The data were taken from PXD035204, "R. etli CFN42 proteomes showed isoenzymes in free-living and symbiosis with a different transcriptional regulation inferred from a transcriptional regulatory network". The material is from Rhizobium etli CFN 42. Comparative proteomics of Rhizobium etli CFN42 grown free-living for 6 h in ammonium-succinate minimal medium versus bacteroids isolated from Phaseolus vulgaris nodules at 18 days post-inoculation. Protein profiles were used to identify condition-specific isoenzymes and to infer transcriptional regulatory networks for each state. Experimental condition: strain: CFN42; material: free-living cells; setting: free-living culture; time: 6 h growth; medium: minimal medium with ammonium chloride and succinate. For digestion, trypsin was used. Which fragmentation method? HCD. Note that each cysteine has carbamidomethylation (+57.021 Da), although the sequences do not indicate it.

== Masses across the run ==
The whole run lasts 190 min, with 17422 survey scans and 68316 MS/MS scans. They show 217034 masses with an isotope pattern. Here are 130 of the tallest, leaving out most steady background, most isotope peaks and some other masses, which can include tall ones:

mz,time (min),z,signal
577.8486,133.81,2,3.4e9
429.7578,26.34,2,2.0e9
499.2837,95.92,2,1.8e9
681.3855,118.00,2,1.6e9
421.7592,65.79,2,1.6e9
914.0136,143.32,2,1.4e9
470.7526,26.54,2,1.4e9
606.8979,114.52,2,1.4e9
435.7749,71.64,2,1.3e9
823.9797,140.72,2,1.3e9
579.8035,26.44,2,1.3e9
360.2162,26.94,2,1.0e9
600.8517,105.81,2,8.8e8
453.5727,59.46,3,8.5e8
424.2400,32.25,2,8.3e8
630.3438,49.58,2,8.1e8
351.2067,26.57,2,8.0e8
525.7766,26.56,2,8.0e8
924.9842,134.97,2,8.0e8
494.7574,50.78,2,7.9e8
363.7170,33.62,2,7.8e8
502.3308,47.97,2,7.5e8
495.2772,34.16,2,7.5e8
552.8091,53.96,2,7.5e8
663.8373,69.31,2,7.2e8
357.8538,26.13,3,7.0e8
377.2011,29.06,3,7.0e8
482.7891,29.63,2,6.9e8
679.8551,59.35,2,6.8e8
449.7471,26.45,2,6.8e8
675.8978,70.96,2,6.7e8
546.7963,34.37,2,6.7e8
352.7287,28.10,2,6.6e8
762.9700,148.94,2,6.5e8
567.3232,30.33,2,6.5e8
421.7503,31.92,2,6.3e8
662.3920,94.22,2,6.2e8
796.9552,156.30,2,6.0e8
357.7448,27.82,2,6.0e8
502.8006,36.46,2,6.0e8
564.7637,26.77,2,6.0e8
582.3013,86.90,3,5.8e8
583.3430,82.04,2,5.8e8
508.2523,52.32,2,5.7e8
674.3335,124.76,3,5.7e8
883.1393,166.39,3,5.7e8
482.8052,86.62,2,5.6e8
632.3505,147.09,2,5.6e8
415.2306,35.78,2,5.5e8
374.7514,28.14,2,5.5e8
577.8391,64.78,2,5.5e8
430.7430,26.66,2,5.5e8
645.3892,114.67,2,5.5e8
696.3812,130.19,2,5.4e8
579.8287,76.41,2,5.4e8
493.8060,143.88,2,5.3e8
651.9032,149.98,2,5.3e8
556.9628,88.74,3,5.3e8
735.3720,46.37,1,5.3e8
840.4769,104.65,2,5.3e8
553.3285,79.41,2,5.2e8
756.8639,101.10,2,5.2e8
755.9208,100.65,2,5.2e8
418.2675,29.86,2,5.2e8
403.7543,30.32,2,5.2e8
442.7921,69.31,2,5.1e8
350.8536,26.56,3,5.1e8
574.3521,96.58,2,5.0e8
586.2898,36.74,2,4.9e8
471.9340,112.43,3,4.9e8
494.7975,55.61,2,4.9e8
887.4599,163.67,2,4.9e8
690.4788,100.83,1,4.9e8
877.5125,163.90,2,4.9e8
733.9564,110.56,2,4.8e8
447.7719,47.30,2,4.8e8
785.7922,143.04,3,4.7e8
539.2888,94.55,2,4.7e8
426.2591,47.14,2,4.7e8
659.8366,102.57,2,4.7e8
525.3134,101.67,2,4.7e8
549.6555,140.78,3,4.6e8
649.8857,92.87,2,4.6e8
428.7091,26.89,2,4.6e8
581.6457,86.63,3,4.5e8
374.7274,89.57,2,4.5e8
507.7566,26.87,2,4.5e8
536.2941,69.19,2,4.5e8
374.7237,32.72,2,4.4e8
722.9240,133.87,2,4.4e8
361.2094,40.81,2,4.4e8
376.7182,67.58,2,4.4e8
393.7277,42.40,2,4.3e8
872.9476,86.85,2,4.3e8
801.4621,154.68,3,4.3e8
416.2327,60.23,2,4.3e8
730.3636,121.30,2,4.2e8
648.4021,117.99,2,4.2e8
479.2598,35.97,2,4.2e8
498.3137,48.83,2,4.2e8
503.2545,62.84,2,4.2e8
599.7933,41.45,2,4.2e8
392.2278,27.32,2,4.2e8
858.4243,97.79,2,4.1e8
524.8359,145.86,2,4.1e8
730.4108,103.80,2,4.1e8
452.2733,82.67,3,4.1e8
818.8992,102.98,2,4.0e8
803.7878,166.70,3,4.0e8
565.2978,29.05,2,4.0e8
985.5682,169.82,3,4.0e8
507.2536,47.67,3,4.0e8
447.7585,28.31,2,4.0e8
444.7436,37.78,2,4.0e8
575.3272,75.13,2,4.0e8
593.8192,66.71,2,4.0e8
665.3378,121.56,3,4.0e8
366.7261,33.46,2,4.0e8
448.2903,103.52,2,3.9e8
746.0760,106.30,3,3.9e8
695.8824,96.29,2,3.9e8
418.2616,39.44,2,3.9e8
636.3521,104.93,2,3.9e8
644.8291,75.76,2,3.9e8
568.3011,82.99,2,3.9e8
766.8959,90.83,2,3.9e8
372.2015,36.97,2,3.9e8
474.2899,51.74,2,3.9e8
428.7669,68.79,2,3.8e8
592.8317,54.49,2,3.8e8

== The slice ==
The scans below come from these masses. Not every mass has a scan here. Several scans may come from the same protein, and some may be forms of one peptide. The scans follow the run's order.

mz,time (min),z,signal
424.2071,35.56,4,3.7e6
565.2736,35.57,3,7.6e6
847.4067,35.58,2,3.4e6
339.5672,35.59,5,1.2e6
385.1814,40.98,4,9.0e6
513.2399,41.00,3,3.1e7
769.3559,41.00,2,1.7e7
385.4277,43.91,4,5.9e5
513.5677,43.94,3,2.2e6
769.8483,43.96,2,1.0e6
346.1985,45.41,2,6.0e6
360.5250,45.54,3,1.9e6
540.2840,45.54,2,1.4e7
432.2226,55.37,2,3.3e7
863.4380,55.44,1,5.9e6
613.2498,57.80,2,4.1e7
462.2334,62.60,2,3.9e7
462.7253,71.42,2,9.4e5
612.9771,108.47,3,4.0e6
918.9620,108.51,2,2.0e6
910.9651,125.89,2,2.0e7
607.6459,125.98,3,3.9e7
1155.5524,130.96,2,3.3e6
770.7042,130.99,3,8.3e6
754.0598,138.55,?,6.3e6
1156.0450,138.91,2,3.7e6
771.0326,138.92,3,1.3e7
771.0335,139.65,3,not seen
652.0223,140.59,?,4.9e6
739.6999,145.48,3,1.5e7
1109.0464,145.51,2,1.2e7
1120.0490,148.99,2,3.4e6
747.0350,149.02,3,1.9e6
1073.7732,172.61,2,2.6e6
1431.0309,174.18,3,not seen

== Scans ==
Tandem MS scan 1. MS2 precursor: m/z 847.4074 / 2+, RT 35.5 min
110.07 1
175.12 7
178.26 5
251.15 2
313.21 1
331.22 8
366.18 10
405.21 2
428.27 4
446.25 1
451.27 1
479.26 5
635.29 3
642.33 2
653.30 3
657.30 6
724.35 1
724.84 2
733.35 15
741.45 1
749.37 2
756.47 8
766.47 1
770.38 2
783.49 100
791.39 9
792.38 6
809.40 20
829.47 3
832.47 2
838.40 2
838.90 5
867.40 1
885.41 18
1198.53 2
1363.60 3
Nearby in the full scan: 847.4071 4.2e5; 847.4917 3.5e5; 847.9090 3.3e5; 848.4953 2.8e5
Fragment matches: 110.07 Imm-H, 175.12 y1, 251.15 internal-HL, 313.21 y2-H2O, 331.22 y2, 366.18 b3, 405.21 y6^2+, 446.25 y3, 451.27 a4, 479.26 b4, 635.29 internal-PHEDR, 642.33 b5, 724.35 y11-H2O^2+, 724.84 y11-NH3^2+, 733.35 y11^2+, 770.38 b6, 791.39 y6-H2O, 792.38 y6-NH3, 809.40 y6, 838.40 prec-H2O^2+, 838.90 prec-NH3^2+, 867.40 b7-H2O, 885.41 b7, 1198.53 y9-NH3, 1363.60 b11
Peptide: IDHLYQDPHEDRR, near certain, 99%

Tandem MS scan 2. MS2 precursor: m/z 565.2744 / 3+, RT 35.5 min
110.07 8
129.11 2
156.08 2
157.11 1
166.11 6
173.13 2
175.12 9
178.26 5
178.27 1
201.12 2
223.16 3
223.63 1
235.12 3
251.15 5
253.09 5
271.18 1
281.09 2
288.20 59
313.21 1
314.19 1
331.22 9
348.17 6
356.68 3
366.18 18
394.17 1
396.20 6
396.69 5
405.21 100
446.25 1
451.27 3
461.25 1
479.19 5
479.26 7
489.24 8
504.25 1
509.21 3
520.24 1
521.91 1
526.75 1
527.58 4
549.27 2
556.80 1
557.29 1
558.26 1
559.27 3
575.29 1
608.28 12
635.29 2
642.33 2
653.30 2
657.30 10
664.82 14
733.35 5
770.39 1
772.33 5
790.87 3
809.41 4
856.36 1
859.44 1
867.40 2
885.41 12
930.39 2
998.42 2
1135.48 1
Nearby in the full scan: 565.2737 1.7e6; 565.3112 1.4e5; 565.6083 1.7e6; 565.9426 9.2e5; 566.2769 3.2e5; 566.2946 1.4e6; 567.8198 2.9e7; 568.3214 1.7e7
The same neutral mass as scan 1, at another charge and at about the same time. The peaks in common include that scan's b6, b7, y1, y2, y3, y6, y6^2+ and y11^2+.
Fragment matches: 110.07 Imm-H, 157.11 y1-H2O, 166.11 y2^2+, 175.12 y1, 201.12 a2, 223.16 internal-HL-CO, 223.63 y3^2+, 235.12 internal-PH, 251.15 internal-HL, 253.09 internal-DH, 313.21 y2-H2O, 314.19 y2-NH3, 331.22 y2, 348.17 b3-H2O, 356.68 y5^2+, 366.18 b3, 396.20 y6-H2O^2+, 396.69 y6-NH3^2+, 405.21 y6^2+, 446.25 y3, 451.27 a4, 461.25 b4-H2O, 479.19 internal-DPHE, 479.26 b4, 489.24 y11^3+, 520.24 internal-LYQD, 526.75 y8^2+, 527.58 y12^3+, 558.26 y4-NH3, 559.27 prec-H2O^3+, 575.29 y4, 608.28 y9^2+, 635.29 internal-PHEDR, 642.33 b5, 664.82 y10^2+, 733.35 y11^2+, 770.39 b6, 790.87 y12^2+, 809.41 y6, 867.40 b7-H2O, 885.41 b7
Peptide: IDHLYQDPHEDRR, near certain, 99%

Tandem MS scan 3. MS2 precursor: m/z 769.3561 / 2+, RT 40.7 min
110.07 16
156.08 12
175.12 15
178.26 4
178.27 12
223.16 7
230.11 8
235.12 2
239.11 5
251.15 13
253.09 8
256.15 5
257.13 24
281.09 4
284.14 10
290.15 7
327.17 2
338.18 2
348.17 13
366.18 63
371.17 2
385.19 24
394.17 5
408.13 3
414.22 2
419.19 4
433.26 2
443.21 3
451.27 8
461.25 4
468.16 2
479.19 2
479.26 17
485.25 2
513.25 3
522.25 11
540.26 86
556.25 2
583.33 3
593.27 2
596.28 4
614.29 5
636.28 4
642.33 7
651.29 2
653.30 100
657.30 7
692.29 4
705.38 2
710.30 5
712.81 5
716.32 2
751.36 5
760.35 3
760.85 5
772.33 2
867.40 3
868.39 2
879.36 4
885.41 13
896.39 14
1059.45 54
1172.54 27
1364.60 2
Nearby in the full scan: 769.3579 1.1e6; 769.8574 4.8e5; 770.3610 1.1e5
Relative to scan 1, the neutral mass is about 156.10 Da lighter. Recurring here: that scan's b3, b4, b5, b7 and y1. Shifted by that mass: scan 1's y3 to 290.15 (y2 here), y6 to 653.30 (y5 here).
Fragment matches: 110.07 Imm-H, 175.12 y1, 223.16 internal-HL-CO, 235.12 internal-PH, 251.15 internal-HL, 253.09 internal-DH, 290.15 y2, 338.18 a3, 348.17 b3-H2O, 366.18 b3, 414.22 internal-HLY, 419.19 y3, 443.21 b7^2+, 451.27 a4, 461.25 b4-H2O, 479.19 internal-DPHE, 479.26 b4, 556.25 y4, 636.28 y5-NH3, 642.33 b5, 653.30 y5, 712.81 y11^2+, 760.35 prec-H2O^2+, 760.85 prec-NH3^2+, 867.40 b7-H2O, 868.39 b7-NH3, 879.36 y7-NH3, 885.41 b7, 896.39 y7, 1059.45 y8, 1172.54 y9
Peptide: IDHLYQDPHEDR, near certain, 99%

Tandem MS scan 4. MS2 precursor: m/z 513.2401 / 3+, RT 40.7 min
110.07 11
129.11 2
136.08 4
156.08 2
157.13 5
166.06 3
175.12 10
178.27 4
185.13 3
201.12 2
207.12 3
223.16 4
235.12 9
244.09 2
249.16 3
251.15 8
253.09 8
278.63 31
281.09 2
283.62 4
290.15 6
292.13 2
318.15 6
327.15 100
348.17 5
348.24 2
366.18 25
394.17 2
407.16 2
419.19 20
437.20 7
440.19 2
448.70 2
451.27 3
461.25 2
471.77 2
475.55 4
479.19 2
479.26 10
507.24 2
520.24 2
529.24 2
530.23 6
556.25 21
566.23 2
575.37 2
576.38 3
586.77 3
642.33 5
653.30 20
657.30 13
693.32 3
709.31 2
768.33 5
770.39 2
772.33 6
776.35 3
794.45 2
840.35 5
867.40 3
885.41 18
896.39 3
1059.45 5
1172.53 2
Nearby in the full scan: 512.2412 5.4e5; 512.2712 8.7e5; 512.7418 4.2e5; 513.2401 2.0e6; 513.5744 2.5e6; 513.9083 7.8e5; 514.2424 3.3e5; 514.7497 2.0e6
The same neutral mass as scan 3, at another charge and at about the same time. Recurring here: that scan's y1, y2, y3, y4, y5, y7, y8 and y9.
Fragment matches: 110.07 Imm-H, 136.08 Imm-Y, 175.12 y1, 201.12 a2, 207.12 internal-PH-CO, 223.16 internal-HL-CO, 235.12 internal-PH, 244.09 internal-QD, 251.15 internal-HL, 253.09 internal-DH, 278.63 y4^2+, 290.15 y2, 292.13 internal-YQ, 318.15 y5-H2O^2+, 327.15 y5^2+, 348.17 b3-H2O, 366.18 b3, 407.16 internal-YQD, 419.19 y3, 437.20 y10^3+, 440.19 y7-NH3^2+, 448.70 y7^2+, 451.27 a4, 461.25 b4-H2O, 475.55 y11^3+, 479.19 internal-DPHE, 479.26 b4, 507.24 prec-H2O^3+, 520.24 internal-LYQD, 529.24 internal-DHLY, 530.23 y8^2+, 556.25 y4, 586.77 y9^2+, 642.33 b5, 653.30 y5, 768.33 y6, 770.39 b6, 867.40 b7-H2O, 885.41 b7, 896.39 y7, 1059.45 y8, 1172.53 y9
Peptide: IDHLYQDPHEDR, near certain, 99%

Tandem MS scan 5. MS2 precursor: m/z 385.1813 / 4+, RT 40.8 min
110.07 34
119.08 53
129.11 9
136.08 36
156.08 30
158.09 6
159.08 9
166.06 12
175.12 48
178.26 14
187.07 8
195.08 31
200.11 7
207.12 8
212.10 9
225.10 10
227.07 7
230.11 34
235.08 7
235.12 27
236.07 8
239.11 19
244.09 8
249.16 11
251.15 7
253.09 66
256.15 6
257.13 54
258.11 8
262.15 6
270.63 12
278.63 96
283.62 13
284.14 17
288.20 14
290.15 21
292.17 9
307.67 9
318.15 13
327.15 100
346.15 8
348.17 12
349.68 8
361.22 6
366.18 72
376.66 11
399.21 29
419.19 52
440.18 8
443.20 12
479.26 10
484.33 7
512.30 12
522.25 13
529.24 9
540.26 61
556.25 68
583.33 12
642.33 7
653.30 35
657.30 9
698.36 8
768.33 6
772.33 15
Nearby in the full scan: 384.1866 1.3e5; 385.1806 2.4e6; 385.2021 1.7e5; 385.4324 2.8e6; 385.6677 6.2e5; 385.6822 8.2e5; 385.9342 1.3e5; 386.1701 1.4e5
Same neutral mass as scan 3, at another charge and at about the same time. Recurring here: that scan's b4, b5, b7^2+, y1, y2, y3, y4 and y5.
Fragment matches: 110.07 Imm-H, 136.08 Imm-Y, 158.09 y1-NH3, 175.12 y1, 207.12 internal-PH-CO, 225.10 internal-DH-CO, 235.12 internal-PH, 244.09 internal-QD, 251.15 internal-HL, 253.09 internal-DH, 278.63 y4^2+, 290.15 y2, 318.15 y5-H2O^2+, 327.15 y5^2+, 348.17 b3-H2O, 366.18 b3, 419.19 y3, 440.18 y7-NH3^2+, 443.20 b7^2+, 479.26 b4, 529.24 internal-DHLY, 556.25 y4, 642.33 b5, 653.30 y5, 768.33 y6
Peptide: IDHLYQDPHEDR, near certain, 99%

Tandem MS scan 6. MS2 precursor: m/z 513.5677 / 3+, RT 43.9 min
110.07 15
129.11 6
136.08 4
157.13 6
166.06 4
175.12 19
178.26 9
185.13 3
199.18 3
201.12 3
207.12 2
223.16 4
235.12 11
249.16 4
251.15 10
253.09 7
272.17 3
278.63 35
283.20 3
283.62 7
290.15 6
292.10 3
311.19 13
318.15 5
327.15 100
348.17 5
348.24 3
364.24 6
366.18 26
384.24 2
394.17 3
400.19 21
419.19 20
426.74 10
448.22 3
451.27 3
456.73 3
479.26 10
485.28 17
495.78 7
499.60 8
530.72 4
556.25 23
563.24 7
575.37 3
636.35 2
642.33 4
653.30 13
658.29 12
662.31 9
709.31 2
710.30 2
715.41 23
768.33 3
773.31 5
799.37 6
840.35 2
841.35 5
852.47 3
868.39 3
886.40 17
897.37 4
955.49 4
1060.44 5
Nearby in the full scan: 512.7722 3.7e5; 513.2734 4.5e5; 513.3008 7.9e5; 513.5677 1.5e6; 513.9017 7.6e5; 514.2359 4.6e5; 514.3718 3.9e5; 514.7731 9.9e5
Against scan 4, this peptide measures about 0.98 Da heavier. Shared peaks include that scan's y1, y2, y3, y4, y4^2+, y5, y5^2+ and y6. Moved by the same mass, divided by the ion's charge: scan 4's b7 to 886.40, y7 to 897.37, y8 to 1060.44, y8^2+ to 530.72.
Fragment matches: 110.07 Imm-H, 136.08 Imm-Y, 175.12 y1, 201.12 a2, 207.12 internal-PH-CO, 223.16 internal-HL-CO, 235.12 internal-PH, 251.15 internal-HL, 253.09 internal-DH, 278.63 y4^2+, 290.15 y2, 318.15 y5-H2O^2+, 327.15 y5^2+, 348.17 b3-H2O, 366.18 b3, 419.19 y3, 451.27 a4, 479.26 b4, 530.72 y8^2+, 556.25 y4, 642.33 b5, 653.30 y5, 768.33 y6, 868.39 b7-H2O, 886.40 b7, 897.37 y7, 1060.44 y8
Peptide: IDHLYQ[Deamidated]DPHEDR, near certain, 99%

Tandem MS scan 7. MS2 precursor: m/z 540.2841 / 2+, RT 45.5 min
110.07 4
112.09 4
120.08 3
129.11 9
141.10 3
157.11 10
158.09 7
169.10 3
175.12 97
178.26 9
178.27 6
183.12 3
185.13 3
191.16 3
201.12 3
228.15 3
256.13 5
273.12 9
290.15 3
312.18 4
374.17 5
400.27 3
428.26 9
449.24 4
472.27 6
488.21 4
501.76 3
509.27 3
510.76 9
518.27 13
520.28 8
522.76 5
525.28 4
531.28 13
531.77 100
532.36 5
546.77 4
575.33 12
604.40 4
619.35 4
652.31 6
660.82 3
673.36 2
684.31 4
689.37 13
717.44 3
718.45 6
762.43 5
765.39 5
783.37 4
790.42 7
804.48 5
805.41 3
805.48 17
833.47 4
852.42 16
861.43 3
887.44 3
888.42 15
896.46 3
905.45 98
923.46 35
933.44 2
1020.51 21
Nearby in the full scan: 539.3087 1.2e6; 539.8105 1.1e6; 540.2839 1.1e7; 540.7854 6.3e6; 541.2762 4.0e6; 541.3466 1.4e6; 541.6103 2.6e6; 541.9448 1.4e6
Fragment matches: 112.09 Imm-R-NH3, 120.08 Imm-F, 157.11 y1-H2O, 158.09 y1-NH3, 175.12 y1, 201.12 internal-SL, 228.15 b2, 273.12 y2-NH3, 290.15 y2, 374.17 y3-NH3, 400.27 a4, 428.26 b4, 488.21 y4-NH3, 531.28 prec-H2O^2+, 531.77 prec-NH3^2+, 575.33 b5, 652.31 y5, 689.37 b6, 762.43 a7, 765.39 y6, 790.42 b7, 852.42 y7, 887.44 b8-H2O, 888.42 b8-NH3, 905.45 b8, 923.46 y8
Peptide: RASLFNTDR, near certain, 99%

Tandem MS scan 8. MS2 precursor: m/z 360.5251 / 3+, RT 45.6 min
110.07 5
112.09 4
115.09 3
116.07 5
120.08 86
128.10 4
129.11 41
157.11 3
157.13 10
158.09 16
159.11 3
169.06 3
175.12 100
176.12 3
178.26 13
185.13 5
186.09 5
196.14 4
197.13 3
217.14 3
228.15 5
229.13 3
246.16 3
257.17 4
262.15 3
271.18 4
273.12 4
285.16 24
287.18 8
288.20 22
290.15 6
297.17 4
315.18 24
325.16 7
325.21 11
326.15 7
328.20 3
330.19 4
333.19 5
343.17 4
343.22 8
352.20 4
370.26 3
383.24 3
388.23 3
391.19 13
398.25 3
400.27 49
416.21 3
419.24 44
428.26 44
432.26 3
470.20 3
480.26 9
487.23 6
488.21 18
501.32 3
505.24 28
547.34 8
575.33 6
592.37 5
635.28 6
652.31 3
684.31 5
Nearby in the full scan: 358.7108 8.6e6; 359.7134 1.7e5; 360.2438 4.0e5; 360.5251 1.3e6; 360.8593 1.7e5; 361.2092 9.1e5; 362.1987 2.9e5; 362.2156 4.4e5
The same neutral mass as scan 7, at another charge and at about the same time. Shared peaks include scan 7's b2, b4, b5, y1, y2 and y5.
Fragment matches: 112.09 Imm-R-NH3, 120.08 Imm-F, 157.11 y1-H2O, 158.09 b3^2+, 175.12 y1, 228.15 b2, 273.12 y2-NH3, 287.18 a3, 290.15 y2, 297.17 b3-H2O, 315.18 b3, 391.19 y3, 400.27 a4, 428.26 b4, 487.23 y4-H2O, 488.21 y4-NH3, 505.24 y4, 547.34 a5, 575.33 b5, 635.28 y5-NH3, 652.31 y5
Peptide: RASLFNTDR, near certain, 99%

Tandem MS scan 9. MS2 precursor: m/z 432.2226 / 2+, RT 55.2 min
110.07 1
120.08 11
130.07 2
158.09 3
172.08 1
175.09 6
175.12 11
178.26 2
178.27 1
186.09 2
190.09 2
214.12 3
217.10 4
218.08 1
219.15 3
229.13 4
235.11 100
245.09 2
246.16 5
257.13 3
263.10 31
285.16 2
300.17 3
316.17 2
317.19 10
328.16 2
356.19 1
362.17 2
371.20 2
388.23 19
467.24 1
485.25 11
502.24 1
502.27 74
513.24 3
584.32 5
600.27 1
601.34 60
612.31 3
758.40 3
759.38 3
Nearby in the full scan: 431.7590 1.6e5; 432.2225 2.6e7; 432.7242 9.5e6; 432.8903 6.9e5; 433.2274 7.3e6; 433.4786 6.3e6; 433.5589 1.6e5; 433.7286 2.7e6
Fragment matches: 120.08 Imm-F, 158.09 y1-NH3, 175.12 y1, 186.09 internal-NA, 214.12 internal-VN, 229.13 y2-NH3, 235.11 a2, 245.09 b2-H2O, 246.16 y2, 257.13 internal-NAA, 263.10 b2, 285.16 internal-VNA, 300.17 y3-NH3, 317.19 y3, 328.16 internal-NAAA, 356.19 internal-VNAA, 362.17 b3, 371.20 y4-NH3, 388.23 y4, 485.25 y5-NH3, 502.27 y5, 584.32 y6-NH3, 600.27 b6-H2O, 601.34 y6
Peptide: DFVNAAAR, near certain, 99%

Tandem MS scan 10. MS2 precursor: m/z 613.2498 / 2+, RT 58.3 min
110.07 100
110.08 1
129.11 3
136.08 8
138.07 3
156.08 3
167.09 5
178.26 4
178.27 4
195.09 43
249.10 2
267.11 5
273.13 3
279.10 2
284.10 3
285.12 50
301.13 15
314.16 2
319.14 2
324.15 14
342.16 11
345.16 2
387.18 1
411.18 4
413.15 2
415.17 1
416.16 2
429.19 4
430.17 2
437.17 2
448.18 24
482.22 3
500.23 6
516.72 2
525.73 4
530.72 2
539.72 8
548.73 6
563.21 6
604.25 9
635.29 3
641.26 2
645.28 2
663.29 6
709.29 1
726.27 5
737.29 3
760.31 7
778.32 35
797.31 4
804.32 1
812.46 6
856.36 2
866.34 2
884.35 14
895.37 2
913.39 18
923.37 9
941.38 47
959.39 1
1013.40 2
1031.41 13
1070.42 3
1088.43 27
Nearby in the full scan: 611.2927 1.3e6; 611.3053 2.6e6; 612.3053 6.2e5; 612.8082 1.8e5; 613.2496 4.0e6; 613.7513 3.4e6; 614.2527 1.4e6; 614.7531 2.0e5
Fragment matches: 110.07 Imm-H, 136.08 Imm-Y, 167.09 a2, 195.09 b2, 267.11 y2-H2O, 273.13 internal-YH-CO, 279.10 internal-YD, 285.12 y2, 301.13 internal-YH, 314.16 a3, 324.15 b3-H2O, 342.16 b3, 411.18 b4-H2O, 416.16 internal-DYH, 429.19 b4, 430.17 y3-H2O, 437.17 internal-SAYD, 448.18 y3, 482.22 b5-H2O, 500.23 b5, 530.72 b9-H2O^2+, 539.72 b9^2+, 563.21 y4, 604.25 prec-H2O^2+, 635.29 a6, 645.28 b6-H2O, 663.29 b6, 726.27 y5, 760.31 b7-H2O, 778.32 b7, 797.31 y6, 866.34 y7-H2O, 884.35 y7, 913.39 a8, 923.37 b8-H2O, 941.38 b8, 1013.40 y8-H2O, 1031.41 y8, 1070.42 y9-H2O, 1088.43 y9
Peptide: HGFSAYDYHE, near certain, 99%

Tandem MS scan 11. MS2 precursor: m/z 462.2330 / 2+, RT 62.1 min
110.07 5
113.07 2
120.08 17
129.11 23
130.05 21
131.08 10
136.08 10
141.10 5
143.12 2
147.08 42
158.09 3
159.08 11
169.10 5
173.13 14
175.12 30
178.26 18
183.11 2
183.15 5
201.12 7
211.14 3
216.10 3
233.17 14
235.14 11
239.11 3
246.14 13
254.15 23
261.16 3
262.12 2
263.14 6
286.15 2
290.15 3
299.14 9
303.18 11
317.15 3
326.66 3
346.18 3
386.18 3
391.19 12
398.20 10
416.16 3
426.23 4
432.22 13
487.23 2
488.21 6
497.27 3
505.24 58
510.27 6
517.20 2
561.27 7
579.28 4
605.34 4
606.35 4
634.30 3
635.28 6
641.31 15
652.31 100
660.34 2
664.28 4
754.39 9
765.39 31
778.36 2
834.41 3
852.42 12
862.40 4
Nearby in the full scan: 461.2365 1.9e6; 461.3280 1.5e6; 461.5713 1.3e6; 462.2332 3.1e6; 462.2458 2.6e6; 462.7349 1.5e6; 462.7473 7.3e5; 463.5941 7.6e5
Relative to scan 8, this peptide measures about 156.10 Da lighter. Shared peaks include that scan's y1, y2, y3, y4 and y5. Moved by the same mass: that scan's b3 to 159.08 (b2 here).
Fragment matches: 120.08 Imm-F, 131.08 a2, 158.09 y1-NH3, 159.08 b2, 173.13 internal-SL-CO, 175.12 y1, 183.11 internal-SL-H2O, 201.12 internal-SL, 216.10 internal-NT, 233.17 internal-LF-CO, 254.15 b3-H2O, 261.16 internal-LF, 262.12 internal-FN, 290.15 y2, 326.66 y5^2+, 391.19 y3, 487.23 y4-H2O, 488.21 y4-NH3, 505.24 y4, 634.30 y5-H2O, 635.28 y5-NH3, 652.31 y5, 765.39 y6, 834.41 y7-H2O, 852.42 y7
Peptide: ASLFNTDR, near certain, 99%

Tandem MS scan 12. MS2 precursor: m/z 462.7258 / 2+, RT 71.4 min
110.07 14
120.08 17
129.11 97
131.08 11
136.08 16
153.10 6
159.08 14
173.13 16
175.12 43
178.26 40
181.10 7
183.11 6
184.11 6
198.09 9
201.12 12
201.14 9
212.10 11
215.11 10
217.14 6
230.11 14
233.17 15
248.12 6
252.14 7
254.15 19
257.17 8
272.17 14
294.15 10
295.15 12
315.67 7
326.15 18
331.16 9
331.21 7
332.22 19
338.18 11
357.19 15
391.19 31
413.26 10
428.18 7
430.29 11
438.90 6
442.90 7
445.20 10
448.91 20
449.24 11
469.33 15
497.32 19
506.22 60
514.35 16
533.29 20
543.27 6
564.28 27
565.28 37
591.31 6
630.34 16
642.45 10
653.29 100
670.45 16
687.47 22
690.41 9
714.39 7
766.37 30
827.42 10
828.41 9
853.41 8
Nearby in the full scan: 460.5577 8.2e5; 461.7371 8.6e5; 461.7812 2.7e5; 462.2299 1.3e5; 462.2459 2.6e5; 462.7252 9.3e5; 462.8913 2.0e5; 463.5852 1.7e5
Compared with scan 11, the neutral mass is about 0.99 Da heavier. Recurring here: scan 11's b2, y1 and y3. Moved by the same mass: that scan's y4 to 506.22, y5 to 653.29, y6 to 766.37, y7 to 853.41.
Fragment matches: 120.08 Imm-F, 131.08 a2, 159.08 b2, 175.12 y1, 254.15 b3-H2O, 391.19 y3, 506.22 y4, 653.29 y5, 766.37 y6, 853.41 y7
Peptide: ASLFN[Deamidated]TDR, near certain, 99%

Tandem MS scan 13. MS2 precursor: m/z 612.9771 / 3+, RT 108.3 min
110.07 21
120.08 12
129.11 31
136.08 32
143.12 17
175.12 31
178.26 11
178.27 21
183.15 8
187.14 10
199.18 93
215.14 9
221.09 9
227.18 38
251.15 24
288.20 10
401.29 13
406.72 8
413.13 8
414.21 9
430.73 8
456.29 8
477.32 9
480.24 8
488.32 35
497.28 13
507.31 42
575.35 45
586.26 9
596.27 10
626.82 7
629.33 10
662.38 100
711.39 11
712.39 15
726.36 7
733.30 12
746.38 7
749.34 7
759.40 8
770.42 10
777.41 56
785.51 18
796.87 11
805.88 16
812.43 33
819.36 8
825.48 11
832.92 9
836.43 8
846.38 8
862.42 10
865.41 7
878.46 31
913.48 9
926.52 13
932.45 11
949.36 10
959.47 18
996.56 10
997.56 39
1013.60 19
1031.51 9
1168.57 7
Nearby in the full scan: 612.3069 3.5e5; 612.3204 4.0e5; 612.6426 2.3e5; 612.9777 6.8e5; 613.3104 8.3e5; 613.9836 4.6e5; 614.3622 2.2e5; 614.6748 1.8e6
Fragment matches: 110.07 Imm-H, 136.08 Imm-Y, 175.12 y1, 199.18 a2, 221.09 internal-YG, 227.18 b2, 251.15 internal-LH, 288.20 y2, 401.29 y3, 406.72 b7^2+, 414.21 internal-LHY, 430.73 y8-H2O^2+, 477.32 b4, 480.24 b8^2+, 488.32 y4, 575.35 y5, 662.38 y6, 749.34 y13^2+, 759.40 y7-H2O, 777.41 y7, 796.87 y14-H2O^2+, 805.88 y14^2+, 812.43 b7, 862.42 y15^2+, 878.46 y8, 959.47 b8
Peptide: LILHYGDM[Oxidation]TDSSSLIR, near certain, 99%

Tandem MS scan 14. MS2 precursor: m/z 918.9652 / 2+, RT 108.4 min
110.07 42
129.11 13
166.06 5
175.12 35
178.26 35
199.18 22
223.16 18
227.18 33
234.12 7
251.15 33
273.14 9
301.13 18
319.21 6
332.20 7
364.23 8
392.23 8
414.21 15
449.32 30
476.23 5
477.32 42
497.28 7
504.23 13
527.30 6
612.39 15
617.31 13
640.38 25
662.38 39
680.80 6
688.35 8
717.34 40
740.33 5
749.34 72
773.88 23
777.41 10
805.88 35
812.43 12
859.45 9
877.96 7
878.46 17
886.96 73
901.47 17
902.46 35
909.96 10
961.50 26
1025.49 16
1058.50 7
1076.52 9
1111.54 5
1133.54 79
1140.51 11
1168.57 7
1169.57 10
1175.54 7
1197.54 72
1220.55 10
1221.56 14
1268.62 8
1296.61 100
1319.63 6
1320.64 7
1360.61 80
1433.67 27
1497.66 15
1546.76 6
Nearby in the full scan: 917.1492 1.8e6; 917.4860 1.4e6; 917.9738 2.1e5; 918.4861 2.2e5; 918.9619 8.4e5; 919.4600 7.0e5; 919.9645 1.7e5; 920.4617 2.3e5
The same neutral mass as scan 13, at another charge and at about the same time. Shared peaks include scan 13's b4, b7, y1, y6, y7, y8, y13^2+ and y14^2+.
Fragment matches: 110.07 Imm-H, 175.12 y1, 199.18 a2, 223.16 internal-LH-CO, 227.18 b2, 251.15 internal-LH, 273.14 internal-HY-CO, 301.13 internal-HY, 364.23 internal-ILH, 414.21 internal-LHY, 449.32 a4, 477.32 b4, 527.30 internal-ILHY, 612.39 a5, 640.38 b5, 662.38 y6, 680.80 y12^2+, 717.34 y13-CH4SO^2+, 740.33 y13-H2O^2+, 749.34 y13^2+, 773.88 y14-CH4SO^2+, 777.41 y7, 805.88 y14^2+, 812.43 b7, 878.46 y8, 886.96 prec-CH4SO^2+, 909.96 prec-H2O^2+, 961.50 y9-CH4SO, 1025.49 y9, 1076.52 y10-CH4SO, 1111.54 b10-CH4SO, 1133.54 y11-CH4SO, 1140.51 y10, 1175.54 b10, 1197.54 y11, 1296.61 y12-CH4SO, 1360.61 y12, 1433.67 y13-CH4SO, 1497.66 y13, 1546.76 y14-CH4SO
Peptide: LILHYGDM[Oxidation]TDSSSLIR, near certain, 99%

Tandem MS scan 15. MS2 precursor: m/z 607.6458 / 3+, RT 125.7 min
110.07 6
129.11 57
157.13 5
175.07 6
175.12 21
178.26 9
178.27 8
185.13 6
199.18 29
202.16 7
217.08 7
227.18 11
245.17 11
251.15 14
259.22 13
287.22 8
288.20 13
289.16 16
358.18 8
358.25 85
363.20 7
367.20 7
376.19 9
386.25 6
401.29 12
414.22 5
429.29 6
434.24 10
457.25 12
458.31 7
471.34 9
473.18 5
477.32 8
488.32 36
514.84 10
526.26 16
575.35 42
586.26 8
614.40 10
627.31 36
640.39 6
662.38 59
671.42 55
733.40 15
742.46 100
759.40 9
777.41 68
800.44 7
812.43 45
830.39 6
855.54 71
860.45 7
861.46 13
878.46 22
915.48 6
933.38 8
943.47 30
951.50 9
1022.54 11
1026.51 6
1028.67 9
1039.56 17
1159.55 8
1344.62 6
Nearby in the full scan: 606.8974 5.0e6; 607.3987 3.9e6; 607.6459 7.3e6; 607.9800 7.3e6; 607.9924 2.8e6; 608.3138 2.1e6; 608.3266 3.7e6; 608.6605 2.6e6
Relative to scan 13, the neutral mass is about 15.99 Da lighter. Recurring here: that scan's y1, y2, y3, y4, y5, y6, y7 and y8. Moved by the same mass: scan 13's b8 to 943.47.
Fragment matches: 110.07 Imm-H, 175.12 y1, 199.18 a2, 227.18 b2, 288.20 y2, 401.29 y3, 414.22 internal-LHY, 473.18 internal-HYGD, 477.32 b4, 488.32 y4, 575.35 y5, 640.39 b5, 662.38 y6, 759.40 y7-H2O, 777.41 y7, 812.43 b7, 860.45 y8-H2O, 878.46 y8, 915.48 a8, 943.47 b8, 1026.51 b9-H2O, 1159.55 b10, 1344.62 y12
Peptide: LILHYGDMTDSSSLIR, near certain, 99%

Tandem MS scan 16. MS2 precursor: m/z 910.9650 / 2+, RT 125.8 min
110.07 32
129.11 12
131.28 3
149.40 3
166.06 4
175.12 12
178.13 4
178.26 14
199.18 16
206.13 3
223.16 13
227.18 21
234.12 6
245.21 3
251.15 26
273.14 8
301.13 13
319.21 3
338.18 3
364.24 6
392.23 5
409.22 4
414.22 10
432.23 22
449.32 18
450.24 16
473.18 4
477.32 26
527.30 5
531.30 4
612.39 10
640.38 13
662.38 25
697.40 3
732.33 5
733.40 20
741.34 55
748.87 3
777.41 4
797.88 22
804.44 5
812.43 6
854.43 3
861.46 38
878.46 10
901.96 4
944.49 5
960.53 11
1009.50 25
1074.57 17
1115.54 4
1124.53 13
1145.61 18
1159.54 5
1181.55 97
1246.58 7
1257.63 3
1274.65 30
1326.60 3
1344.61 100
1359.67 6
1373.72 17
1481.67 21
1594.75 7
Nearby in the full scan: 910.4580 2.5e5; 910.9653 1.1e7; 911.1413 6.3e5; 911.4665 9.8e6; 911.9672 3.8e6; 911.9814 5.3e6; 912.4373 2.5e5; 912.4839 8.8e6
Same neutral mass as scan 15, at another charge and at about the same time. Recurring here: scan 15's b5, b7, b10, y1, y6, y7, y8 and y12.
Fragment matches: 110.07 Imm-H, 175.12 y1, 199.18 a2, 223.16 internal-LH-CO, 227.18 b2, 251.15 internal-LH, 273.14 internal-HY-CO, 301.13 internal-HY, 364.24 internal-ILH, 414.22 internal-LHY, 449.32 a4, 473.18 internal-HYGD, 477.32 b4, 527.30 internal-ILHY, 612.39 a5, 640.38 b5, 662.38 y6, 697.40 b6, 732.33 y13-H2O^2+, 741.34 y13^2+, 777.41 y7, 797.88 y14^2+, 812.43 b7, 854.43 y15^2+, 878.46 y8, 901.96 prec-H2O^2+, 1009.50 y9, 1124.53 y10, 1159.54 b10, 1181.55 y11, 1246.58 b11, 1326.60 y12-H2O, 1344.61 y12, 1481.67 y13, 1594.75 y14
Peptide: LILHYGDMTDSSSLIR, near certain, 99%

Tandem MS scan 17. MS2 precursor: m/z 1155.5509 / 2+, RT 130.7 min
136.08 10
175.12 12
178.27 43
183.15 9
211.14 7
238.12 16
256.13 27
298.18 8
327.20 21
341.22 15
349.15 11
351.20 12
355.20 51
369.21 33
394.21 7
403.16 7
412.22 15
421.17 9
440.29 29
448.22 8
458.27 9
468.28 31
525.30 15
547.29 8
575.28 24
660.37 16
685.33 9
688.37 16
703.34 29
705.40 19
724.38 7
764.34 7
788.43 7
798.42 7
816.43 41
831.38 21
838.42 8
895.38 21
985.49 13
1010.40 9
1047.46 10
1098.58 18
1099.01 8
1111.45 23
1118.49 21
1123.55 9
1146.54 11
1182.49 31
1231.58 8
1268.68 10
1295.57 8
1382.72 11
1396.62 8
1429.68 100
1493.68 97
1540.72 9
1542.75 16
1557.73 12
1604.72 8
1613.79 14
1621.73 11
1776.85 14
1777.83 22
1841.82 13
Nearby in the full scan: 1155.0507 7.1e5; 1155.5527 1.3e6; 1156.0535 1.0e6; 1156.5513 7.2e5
Fragment matches: 136.08 Imm-Y, 175.12 y1, 403.16 b4-H2O, 421.17 b4, 458.27 y4, 724.38 y6, 838.42 y7, 985.49 y8, 1098.58 y9, 1146.54 prec-H2O^2+, 1268.68 y11, 1382.72 y12, 1542.75 y13, 1613.79 y14, 1776.85 y15
Peptide: EAYGIYACNGILFNHESPVR, very likely, 90%
Likely co-fragmented peptide: IPSAVGYQPTLATDMGQM[Oxidation]QER [z=2] - 211.14 b2, 298.18 b3, 369.21 b4, 468.28 b5, 525.30 b6, 688.37 b7, 764.34 y6, 816.43 b8, 895.38 y7, 1111.45 y9, 1182.49 y10, 1295.57 y11, 1396.62 y12, 1493.68 y13, 1621.73 y14, 1841.82 y16

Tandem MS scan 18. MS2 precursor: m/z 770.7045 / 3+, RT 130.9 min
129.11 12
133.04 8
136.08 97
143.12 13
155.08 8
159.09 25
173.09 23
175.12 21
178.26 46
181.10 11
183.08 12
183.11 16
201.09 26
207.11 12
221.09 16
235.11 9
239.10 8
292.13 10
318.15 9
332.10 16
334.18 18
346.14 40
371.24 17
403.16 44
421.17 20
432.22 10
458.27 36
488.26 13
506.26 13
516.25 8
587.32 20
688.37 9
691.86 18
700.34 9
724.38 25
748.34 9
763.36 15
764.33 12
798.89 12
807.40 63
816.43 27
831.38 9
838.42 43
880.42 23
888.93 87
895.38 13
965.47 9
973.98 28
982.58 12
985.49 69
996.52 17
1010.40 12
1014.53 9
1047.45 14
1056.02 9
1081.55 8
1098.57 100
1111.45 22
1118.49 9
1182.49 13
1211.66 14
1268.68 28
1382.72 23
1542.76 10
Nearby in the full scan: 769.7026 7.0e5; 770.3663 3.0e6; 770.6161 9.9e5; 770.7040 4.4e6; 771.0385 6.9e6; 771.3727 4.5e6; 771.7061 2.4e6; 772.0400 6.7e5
The same neutral mass as scan 17, in a different charge state and at about the same time. Shared peaks include that scan's y4, y6, y7, y8, y9, y11, y12 and y13.
Fragment matches: 133.04 Imm-C(cam), 136.08 Imm-Y, 173.09 a2, 175.12 y1, 183.08 b2-H2O, 201.09 b2, 207.11 internal-AY-CO, 221.09 internal-YG, 235.11 internal-AY, 292.13 internal-AYG, 332.10 internal-CNG, 334.18 internal-YGI, 346.14 b3-H2O, 371.24 y3, 403.16 b4-H2O, 421.17 b4, 458.27 y4, 516.25 b5-H2O, 587.32 y5, 691.86 y12^2+, 724.38 y6, 763.36 y13-NH3^2+, 798.89 y14-NH3^2+, 807.40 y14^2+, 838.42 y7, 880.42 y15-NH3^2+, 888.93 y15^2+, 965.47 y17-NH3^2+, 973.98 y17^2+, 985.49 y8, 1081.55 y9-NH3, 1098.57 y9, 1211.66 y10, 1268.68 y11, 1382.72 y12, 1542.76 y13
Peptide: EAYGIYACNGILFNHESPVR, near certain, 99%
Likely co-fragmented peptide: IPSAVGYQPTLATDMGQM[Oxidation]QER [z=3] - 432.22 y3, 688.37 b7, 816.43 b8, 895.38 y7, 1010.40 y8, 1014.53 b10, 1111.45 y9, 1182.49 y10

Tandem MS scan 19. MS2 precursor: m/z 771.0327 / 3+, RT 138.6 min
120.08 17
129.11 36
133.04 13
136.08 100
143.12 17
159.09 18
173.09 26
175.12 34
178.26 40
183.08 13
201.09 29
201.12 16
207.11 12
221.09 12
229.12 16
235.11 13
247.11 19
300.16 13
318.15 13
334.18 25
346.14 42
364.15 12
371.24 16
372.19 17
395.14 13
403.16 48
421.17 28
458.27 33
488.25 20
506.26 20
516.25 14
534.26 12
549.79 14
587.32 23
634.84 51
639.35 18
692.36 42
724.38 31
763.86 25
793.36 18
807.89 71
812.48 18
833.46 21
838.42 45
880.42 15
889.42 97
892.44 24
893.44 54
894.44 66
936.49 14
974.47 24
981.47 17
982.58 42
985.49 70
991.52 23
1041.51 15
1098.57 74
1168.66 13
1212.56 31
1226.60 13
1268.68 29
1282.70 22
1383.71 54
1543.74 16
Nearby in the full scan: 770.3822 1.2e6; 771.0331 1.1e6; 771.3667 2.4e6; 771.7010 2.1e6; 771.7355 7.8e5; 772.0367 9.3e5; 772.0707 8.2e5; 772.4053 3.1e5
Against scan 18, the neutral mass is about 0.98 Da heavier. Shared peaks include that scan's y3, y4, y5, y6, y7, y8, y9 and y11. Moved by the same mass, divided by the ion's charge: scan 18's y12 to 1383.71, y12^2+ to 692.36, y13 to 1543.74, y14^2+ to 807.89, y15^2+ to 889.42.
Fragment matches: 120.08 Imm-F, 133.04 Imm-C(cam), 136.08 Imm-Y, 173.09 a2, 175.12 y1, 183.08 b2-H2O, 201.09 b2, 207.11 internal-AY-CO, 221.09 internal-YG, 235.11 internal-AY, 334.18 internal-YGI, 346.14 b3-H2O, 364.15 b3, 371.24 y3, 395.14 internal-YAC, 403.16 b4-H2O, 421.17 b4, 458.27 y4, 506.26 a5, 516.25 b5-H2O, 534.26 b5, 549.79 y9^2+, 587.32 y5, 634.84 y11^2+, 692.36 y12^2+, 724.38 y6, 763.86 y13-NH3^2+, 807.89 y14^2+, 838.42 y7, 880.42 y15-H2O^2+, 889.42 y15^2+, 974.47 y17^2+, 985.49 y8, 1098.57 y9, 1268.68 y11, 1383.71 y12, 1543.74 y13
Peptide: EAYGIYACN[Deamidated]GILFNHESPVR, near certain, 99%

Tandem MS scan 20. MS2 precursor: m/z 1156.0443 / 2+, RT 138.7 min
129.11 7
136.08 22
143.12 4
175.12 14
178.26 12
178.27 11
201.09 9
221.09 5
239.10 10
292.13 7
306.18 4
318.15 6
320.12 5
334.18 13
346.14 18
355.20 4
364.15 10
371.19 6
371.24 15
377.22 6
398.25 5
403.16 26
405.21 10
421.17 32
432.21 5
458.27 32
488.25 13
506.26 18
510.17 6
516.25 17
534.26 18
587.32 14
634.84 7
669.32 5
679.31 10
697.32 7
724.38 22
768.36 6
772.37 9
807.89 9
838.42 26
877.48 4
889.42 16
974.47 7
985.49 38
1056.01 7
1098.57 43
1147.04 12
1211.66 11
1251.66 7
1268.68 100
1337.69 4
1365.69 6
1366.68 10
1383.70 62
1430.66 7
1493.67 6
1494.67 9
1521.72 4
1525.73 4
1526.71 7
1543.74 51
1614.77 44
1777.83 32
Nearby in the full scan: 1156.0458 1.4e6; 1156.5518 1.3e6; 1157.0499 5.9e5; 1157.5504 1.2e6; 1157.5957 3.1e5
Same neutral mass as scan 19, at another charge and at about the same time. The peaks in common include scan 19's y9, y11, y11^2+, y12, y13, y14^2+, y15^2+ and y17^2+.
Fragment matches: 136.08 Imm-Y, 175.12 y1, 201.09 b2, 221.09 internal-YG, 292.13 internal-AYG, 334.18 internal-YGI, 346.14 b3-H2O, 364.15 b3, 371.24 y3, 403.16 b4-H2O, 405.21 internal-AYGI, 421.17 b4, 458.27 y4, 506.26 a5, 510.17 internal-YACN[Deamidated], 516.25 b5-H2O, 534.26 b5, 587.32 y5, 634.84 y11^2+, 669.32 a6, 679.31 b6-H2O, 697.32 b6, 724.38 y6, 768.36 b7, 772.37 y13^2+, 807.89 y14^2+, 838.42 y7, 889.42 y15^2+, 974.47 y17^2+, 985.49 y8, 1056.01 y18^2+, 1098.57 y9, 1147.04 prec-H2O^2+, 1211.66 y10, 1251.66 y11-NH3, 1268.68 y11, 1365.69 y12-H2O, 1366.68 y12-NH3, 1383.70 y12, 1525.73 y13-H2O, 1526.71 y13-NH3, 1543.74 y13, 1614.77 y14, 1777.83 y15
Peptide: EAYGIYACN[Deamidated]GILFNHESPVR, near certain, 99%

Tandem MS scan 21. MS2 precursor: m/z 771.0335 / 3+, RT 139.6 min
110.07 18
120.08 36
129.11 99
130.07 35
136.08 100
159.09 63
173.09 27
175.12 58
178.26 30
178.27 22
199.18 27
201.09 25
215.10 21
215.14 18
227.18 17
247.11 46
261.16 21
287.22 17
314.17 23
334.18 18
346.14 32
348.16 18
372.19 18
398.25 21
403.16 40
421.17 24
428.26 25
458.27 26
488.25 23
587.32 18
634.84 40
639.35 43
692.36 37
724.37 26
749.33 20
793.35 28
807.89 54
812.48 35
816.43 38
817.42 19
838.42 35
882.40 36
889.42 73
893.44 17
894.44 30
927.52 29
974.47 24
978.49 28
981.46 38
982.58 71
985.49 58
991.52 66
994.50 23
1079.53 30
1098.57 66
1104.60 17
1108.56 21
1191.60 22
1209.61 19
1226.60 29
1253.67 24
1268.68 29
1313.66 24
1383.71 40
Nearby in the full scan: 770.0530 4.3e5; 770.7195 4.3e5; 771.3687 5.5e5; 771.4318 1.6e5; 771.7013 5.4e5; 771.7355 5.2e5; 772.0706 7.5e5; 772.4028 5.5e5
Same precursor as scan 19. Shared peaks include that scan's y9, y11, y11^2+, y12, y12^2+, y14^2+, y15^2+ and y17^2+.
Fragment matches: 110.07 Imm-H, 120.08 Imm-F, 136.08 Imm-Y, 173.09 a2, 175.12 y1, 199.18 internal-IL-CO, 201.09 b2, 227.18 internal-IL, 261.16 internal-LF, 334.18 internal-YGI, 346.14 b3-H2O, 403.16 b4-H2O, 421.17 b4, 458.27 y4, 587.32 y5, 634.84 y11^2+, 692.36 y12^2+, 724.37 y6, 807.89 y14^2+, 838.42 y7, 889.42 y15^2+, 974.47 y17^2+, 985.49 y8, 1098.57 y9, 1268.68 y11, 1383.71 y12
Peptide: EAYGIYACN[Deamidated]GILFNHESPVR, near certain, 99%

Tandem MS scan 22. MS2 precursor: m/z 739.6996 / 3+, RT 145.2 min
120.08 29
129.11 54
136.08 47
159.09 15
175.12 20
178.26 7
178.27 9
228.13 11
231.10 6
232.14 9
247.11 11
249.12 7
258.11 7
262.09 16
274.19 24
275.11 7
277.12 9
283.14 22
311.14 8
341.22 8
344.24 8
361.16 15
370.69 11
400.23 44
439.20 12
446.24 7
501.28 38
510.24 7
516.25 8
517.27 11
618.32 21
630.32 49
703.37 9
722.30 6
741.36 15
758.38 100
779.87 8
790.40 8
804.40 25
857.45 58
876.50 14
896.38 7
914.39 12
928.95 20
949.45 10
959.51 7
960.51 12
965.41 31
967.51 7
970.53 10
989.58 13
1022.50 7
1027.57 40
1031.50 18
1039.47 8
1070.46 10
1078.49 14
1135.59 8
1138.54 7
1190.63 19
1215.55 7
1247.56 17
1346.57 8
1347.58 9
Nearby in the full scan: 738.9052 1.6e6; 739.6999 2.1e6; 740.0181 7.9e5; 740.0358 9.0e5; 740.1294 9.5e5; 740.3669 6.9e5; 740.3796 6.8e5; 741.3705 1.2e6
Fragment matches: 120.08 Imm-F, 136.08 Imm-Y, 175.12 y1, 228.13 internal-VQ, 231.10 internal-ET, 258.11 internal-QE, 283.14 a2, 311.14 b2, 341.22 internal-LVQ, 370.69 y6-H2O^2+, 400.23 y3, 439.20 b3, 501.28 y4, 510.24 b4, 630.32 y5, 741.36 y6-NH3, 758.38 y6, 857.45 y7, 896.38 b8-H2O, 914.39 b8, 970.53 y8, 1190.63 y10, 1247.56 b11
Peptide: FYQASTSELYGLVQETPQR, near certain, 99%

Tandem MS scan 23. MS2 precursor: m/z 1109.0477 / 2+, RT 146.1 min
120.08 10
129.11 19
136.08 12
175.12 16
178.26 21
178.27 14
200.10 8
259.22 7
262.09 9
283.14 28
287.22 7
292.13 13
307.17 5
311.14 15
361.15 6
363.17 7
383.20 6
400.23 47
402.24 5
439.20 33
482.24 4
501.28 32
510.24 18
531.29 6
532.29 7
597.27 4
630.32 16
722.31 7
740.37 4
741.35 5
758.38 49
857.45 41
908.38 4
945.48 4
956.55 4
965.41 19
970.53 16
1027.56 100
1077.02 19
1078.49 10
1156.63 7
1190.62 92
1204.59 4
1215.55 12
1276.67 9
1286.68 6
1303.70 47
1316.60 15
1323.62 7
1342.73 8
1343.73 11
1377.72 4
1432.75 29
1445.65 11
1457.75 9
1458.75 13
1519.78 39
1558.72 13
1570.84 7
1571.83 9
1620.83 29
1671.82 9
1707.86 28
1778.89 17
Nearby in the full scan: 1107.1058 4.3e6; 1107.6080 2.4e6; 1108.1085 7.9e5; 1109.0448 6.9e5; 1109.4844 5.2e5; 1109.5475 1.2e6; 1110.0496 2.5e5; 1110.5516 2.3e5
The same neutral mass as scan 22, in a different charge state. The peaks in common include that scan's y1, y3, y4, y5, y6, y7, y8 and y10.
Fragment matches: 120.08 Imm-F, 136.08 Imm-Y, 175.12 y1, 200.10 internal-QA, 283.14 a2, 292.13 internal-YQ, 311.14 b2, 363.17 internal-YQA, 383.20 y3-NH3, 400.23 y3, 439.20 b3, 482.24 a4, 501.28 y4, 510.24 b4, 597.27 b5, 630.32 y5, 740.37 y6-H2O, 741.35 y6-NH3, 758.38 y6, 857.45 y7, 970.53 y8, 1027.56 y9, 1190.62 y10, 1286.68 y11-NH3, 1303.70 y11, 1432.75 y12, 1519.78 y13, 1620.83 y14, 1707.86 y15, 1778.89 y16
Peptide: FYQASTSELYGLVQETPQR, near certain, 99%

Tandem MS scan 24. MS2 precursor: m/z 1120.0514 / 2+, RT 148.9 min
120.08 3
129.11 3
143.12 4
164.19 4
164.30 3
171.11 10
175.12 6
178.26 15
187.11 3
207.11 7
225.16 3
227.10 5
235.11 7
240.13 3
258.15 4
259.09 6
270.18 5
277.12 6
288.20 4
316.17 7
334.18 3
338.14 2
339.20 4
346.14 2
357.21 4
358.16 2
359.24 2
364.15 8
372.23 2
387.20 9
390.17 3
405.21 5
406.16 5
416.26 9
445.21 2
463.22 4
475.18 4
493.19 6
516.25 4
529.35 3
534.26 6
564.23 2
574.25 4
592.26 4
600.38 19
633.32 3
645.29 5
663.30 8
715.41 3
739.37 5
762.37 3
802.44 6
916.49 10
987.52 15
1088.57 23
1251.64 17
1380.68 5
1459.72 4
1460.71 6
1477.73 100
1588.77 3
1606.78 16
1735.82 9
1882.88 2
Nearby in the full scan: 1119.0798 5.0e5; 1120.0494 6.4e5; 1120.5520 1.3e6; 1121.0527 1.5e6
Fragment matches: 120.08 Imm-F, 143.12 a2, 171.11 b2, 175.12 y1, 187.11 internal-VS, 207.11 internal-SF-CO, 227.10 internal-EP, 235.11 internal-SF, 240.13 internal-AVS-H2O, 258.15 internal-AVS, 259.09 internal-EE, 270.18 b3, 277.12 internal-FE, 288.20 y2, 316.17 internal-VSF-H2O, 334.18 internal-VSF, 339.20 b4-H2O, 346.14 internal-SFE-H2O, 357.21 b4, 359.24 y3, 364.15 internal-SFE, 390.17 internal-PEY, 405.21 internal-AVSF, 406.16 internal-FEE, 416.26 y4, 463.22 internal-VSFE, 493.19 internal-SFEE, 529.35 y5, 600.38 y6, 633.32 b6, 715.41 y7, 739.37 y14^2+, 762.37 b7, 802.44 y8, 916.49 y9, 987.52 y10, 1088.57 y11, 1251.64 y12, 1380.68 y13, 1459.72 y14-H2O, 1460.71 y14-NH3, 1477.73 y14, 1588.77 y15-H2O, 1606.78 y15, 1735.82 y16, 1882.88 y17
Peptide: VAVSFEEPEYTANSDALGALR, near certain, 99%

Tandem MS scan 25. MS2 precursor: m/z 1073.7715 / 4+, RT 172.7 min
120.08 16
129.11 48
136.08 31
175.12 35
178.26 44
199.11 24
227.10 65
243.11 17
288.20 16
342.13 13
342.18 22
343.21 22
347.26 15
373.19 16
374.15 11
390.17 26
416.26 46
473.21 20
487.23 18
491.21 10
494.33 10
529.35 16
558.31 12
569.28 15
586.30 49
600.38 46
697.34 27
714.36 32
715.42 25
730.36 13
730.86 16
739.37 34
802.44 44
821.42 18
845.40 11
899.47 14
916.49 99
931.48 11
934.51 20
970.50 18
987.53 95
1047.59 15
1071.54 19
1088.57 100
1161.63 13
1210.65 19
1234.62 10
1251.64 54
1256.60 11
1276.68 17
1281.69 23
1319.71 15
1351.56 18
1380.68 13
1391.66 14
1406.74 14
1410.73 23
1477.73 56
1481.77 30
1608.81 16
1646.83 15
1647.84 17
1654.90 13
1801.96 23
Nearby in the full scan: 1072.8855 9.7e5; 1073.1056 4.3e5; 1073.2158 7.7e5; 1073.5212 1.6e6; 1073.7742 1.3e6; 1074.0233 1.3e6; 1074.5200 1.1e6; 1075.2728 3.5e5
Fragment matches: 120.08 Imm-F, 136.08 Imm-Y, 175.12 y1, 199.11 internal-EP-CO, 227.10 internal-EP, 243.11 internal-QN, 288.20 y2, 342.13 internal-PDE, 342.18 internal-QNV, 373.19 b3, 374.15 internal-MQN, 390.17 internal-PEY, 416.26 y4, 487.23 b4, 491.21 internal-PEYT, 529.35 y5, 558.31 a5, 569.28 b5-NH3, 586.30 b5, 600.38 y6, 697.34 b6-NH3, 714.36 b6, 715.42 y7, 730.36 y14-H2O^2+, 730.86 y14-NH3^2+, 739.37 y14^2+, 802.44 y8, 899.47 y9-NH3, 916.49 y9, 970.50 y10-NH3, 987.53 y10, 1071.54 y11-NH3, 1088.57 y11, 1234.62 y12-NH3, 1251.64 y12, 1380.68 y13, 1477.73 y14
Peptide: IMQNVQPDEIYNLAAQSHVAVSFEEPEYTANSDALGALR isolated at M+1, very likely, 85%; IMQNVQPDEIYN[Deamidated]LAAQSHVAVSFEEPEYTANSDALGALR, long shot, 5%
A deamidated peptide is hard to tell from a heavier isotope of the unmodified one.

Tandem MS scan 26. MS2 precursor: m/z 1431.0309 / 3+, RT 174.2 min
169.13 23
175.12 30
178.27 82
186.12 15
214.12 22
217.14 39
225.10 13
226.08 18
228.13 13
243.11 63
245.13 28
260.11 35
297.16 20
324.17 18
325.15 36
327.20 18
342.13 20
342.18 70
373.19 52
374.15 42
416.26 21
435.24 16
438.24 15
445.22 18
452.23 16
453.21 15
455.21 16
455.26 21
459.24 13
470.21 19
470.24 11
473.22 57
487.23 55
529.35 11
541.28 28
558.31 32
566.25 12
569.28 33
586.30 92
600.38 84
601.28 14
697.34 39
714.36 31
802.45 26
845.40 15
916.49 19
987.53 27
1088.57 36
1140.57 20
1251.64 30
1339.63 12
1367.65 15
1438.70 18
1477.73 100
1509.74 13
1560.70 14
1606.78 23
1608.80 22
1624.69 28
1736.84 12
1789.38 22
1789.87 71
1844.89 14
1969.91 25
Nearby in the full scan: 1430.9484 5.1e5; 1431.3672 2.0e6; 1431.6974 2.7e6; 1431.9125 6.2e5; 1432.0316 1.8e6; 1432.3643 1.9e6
Compared with scan 24, this peptide measures about 2051.98 Da heavier. The peaks in common include scan 24's y6, y8, y9, y10, y11, y12, y14 and y15.
Fragment matches: 175.12 y1, 186.12 internal-NV-CO, 214.12 internal-NV, 217.14 a2, 225.10 internal-SH, 228.13 internal-VQ, 243.11 internal-QN, 245.13 b2, 260.11 internal-MQ, 324.17 internal-SHV, 342.13 internal-PDE, 342.18 internal-QNV, 373.19 b3, 374.15 internal-MQN, 416.26 y4, 452.23 internal-QSHV, 455.21 internal-PDEI, 459.24 a4, 470.21 b4-NH3, 473.22 internal-MQNV, 487.23 b4, 529.35 y5, 558.31 a5, 569.28 b5-NH3, 586.30 b5, 600.38 y6, 697.34 b6-NH3, 714.36 b6, 802.45 y8, 916.49 y9, 987.53 y10, 1088.57 y11, 1251.64 y12, 1477.73 y14, 1606.78 y15, 1789.38 y33^2+, 1789.87 y33^2+ isotope, 1844.89 y34-NH3^2+, 1969.91 y18
Peptide: IMQNVQPDEIYNLAAQSHVAVSFEEPEYTANSDALGALR, very likely, 90%

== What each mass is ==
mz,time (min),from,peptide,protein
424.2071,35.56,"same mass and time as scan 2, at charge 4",IDHLYQDPHEDRR,noeL1
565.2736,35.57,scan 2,IDHLYQDPHEDRR,noeL1
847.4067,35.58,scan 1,IDHLYQDPHEDRR,noeL1
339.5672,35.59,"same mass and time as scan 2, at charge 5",IDHLYQDPHEDRR,noeL1
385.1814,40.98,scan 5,IDHLYQDPHEDR,noeL1
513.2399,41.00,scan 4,IDHLYQDPHEDR,noeL1
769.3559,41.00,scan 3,IDHLYQDPHEDR,noeL1
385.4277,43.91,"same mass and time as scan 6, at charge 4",IDHLYQ[Deamidated]DPHEDR,noeL1
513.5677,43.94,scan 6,IDHLYQ[Deamidated]DPHEDR,noeL1
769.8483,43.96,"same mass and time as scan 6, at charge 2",IDHLYQ[Deamidated]DPHEDR,noeL1
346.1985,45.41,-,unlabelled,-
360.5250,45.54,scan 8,RASLFNTDR,noeL1
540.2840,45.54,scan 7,RASLFNTDR,noeL1
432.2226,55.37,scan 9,DFVNAAAR,noeL1
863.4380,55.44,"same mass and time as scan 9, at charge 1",DFVNAAAR,noeL1
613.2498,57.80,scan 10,HGFSAYDYHE,noeL1
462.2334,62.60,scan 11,ASLFNTDR,noeL1
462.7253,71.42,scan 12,ASLFN[Deamidated]TDR,noeL1
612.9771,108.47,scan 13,LILHYGDM[Oxidation]TDSSSLIR,noeL1
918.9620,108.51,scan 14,LILHYGDM[Oxidation]TDSSSLIR,noeL1
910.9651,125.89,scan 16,LILHYGDMTDSSSLIR,noeL1
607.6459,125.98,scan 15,LILHYGDMTDSSSLIR,noeL1
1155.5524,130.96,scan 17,EAYGIYACNGILFNHESPVR,noeL1
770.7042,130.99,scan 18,EAYGIYACNGILFNHESPVR,noeL1
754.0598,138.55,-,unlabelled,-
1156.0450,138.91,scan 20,EAYGIYACN[Deamidated]GILFNHESPVR,noeL1
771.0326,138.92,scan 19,EAYGIYACN[Deamidated]GILFNHESPVR,noeL1
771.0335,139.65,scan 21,EAYGIYACN[Deamidated]GILFNHESPVR,noeL1
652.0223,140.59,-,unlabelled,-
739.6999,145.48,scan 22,FYQASTSELYGLVQETPQR,noeL1
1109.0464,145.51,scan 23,FYQASTSELYGLVQETPQR,noeL1
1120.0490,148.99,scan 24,VAVSFEEPEYTANSDALGALR,noeL1
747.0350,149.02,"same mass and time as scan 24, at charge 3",VAVSFEEPEYTANSDALGALR,noeL1
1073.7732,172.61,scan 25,IMQNVQPDEIYNLAAQSHVAVSFEEPEYTANSDALGALR isolated at M+1,noeL1
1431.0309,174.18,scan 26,IMQNVQPDEIYNLAAQSHVAVSFEEPEYTANSDALGALR,noeL1

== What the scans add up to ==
- Scans 1, 2, 3, 4, 5, 6, 7, 8, 9, 10, 11, 12, 13, 14, 15, 16, 17, 18, 19, 20, 21, 22, 23, 24, 25 and 26: 11 peptides of GDP-mannose 4,6-dehydratase (noeL1, Q2KC60). These scans cover residues 34-55, 57-111, 127-145, 172-191, 260-267 and 351-360 of its 360 residues.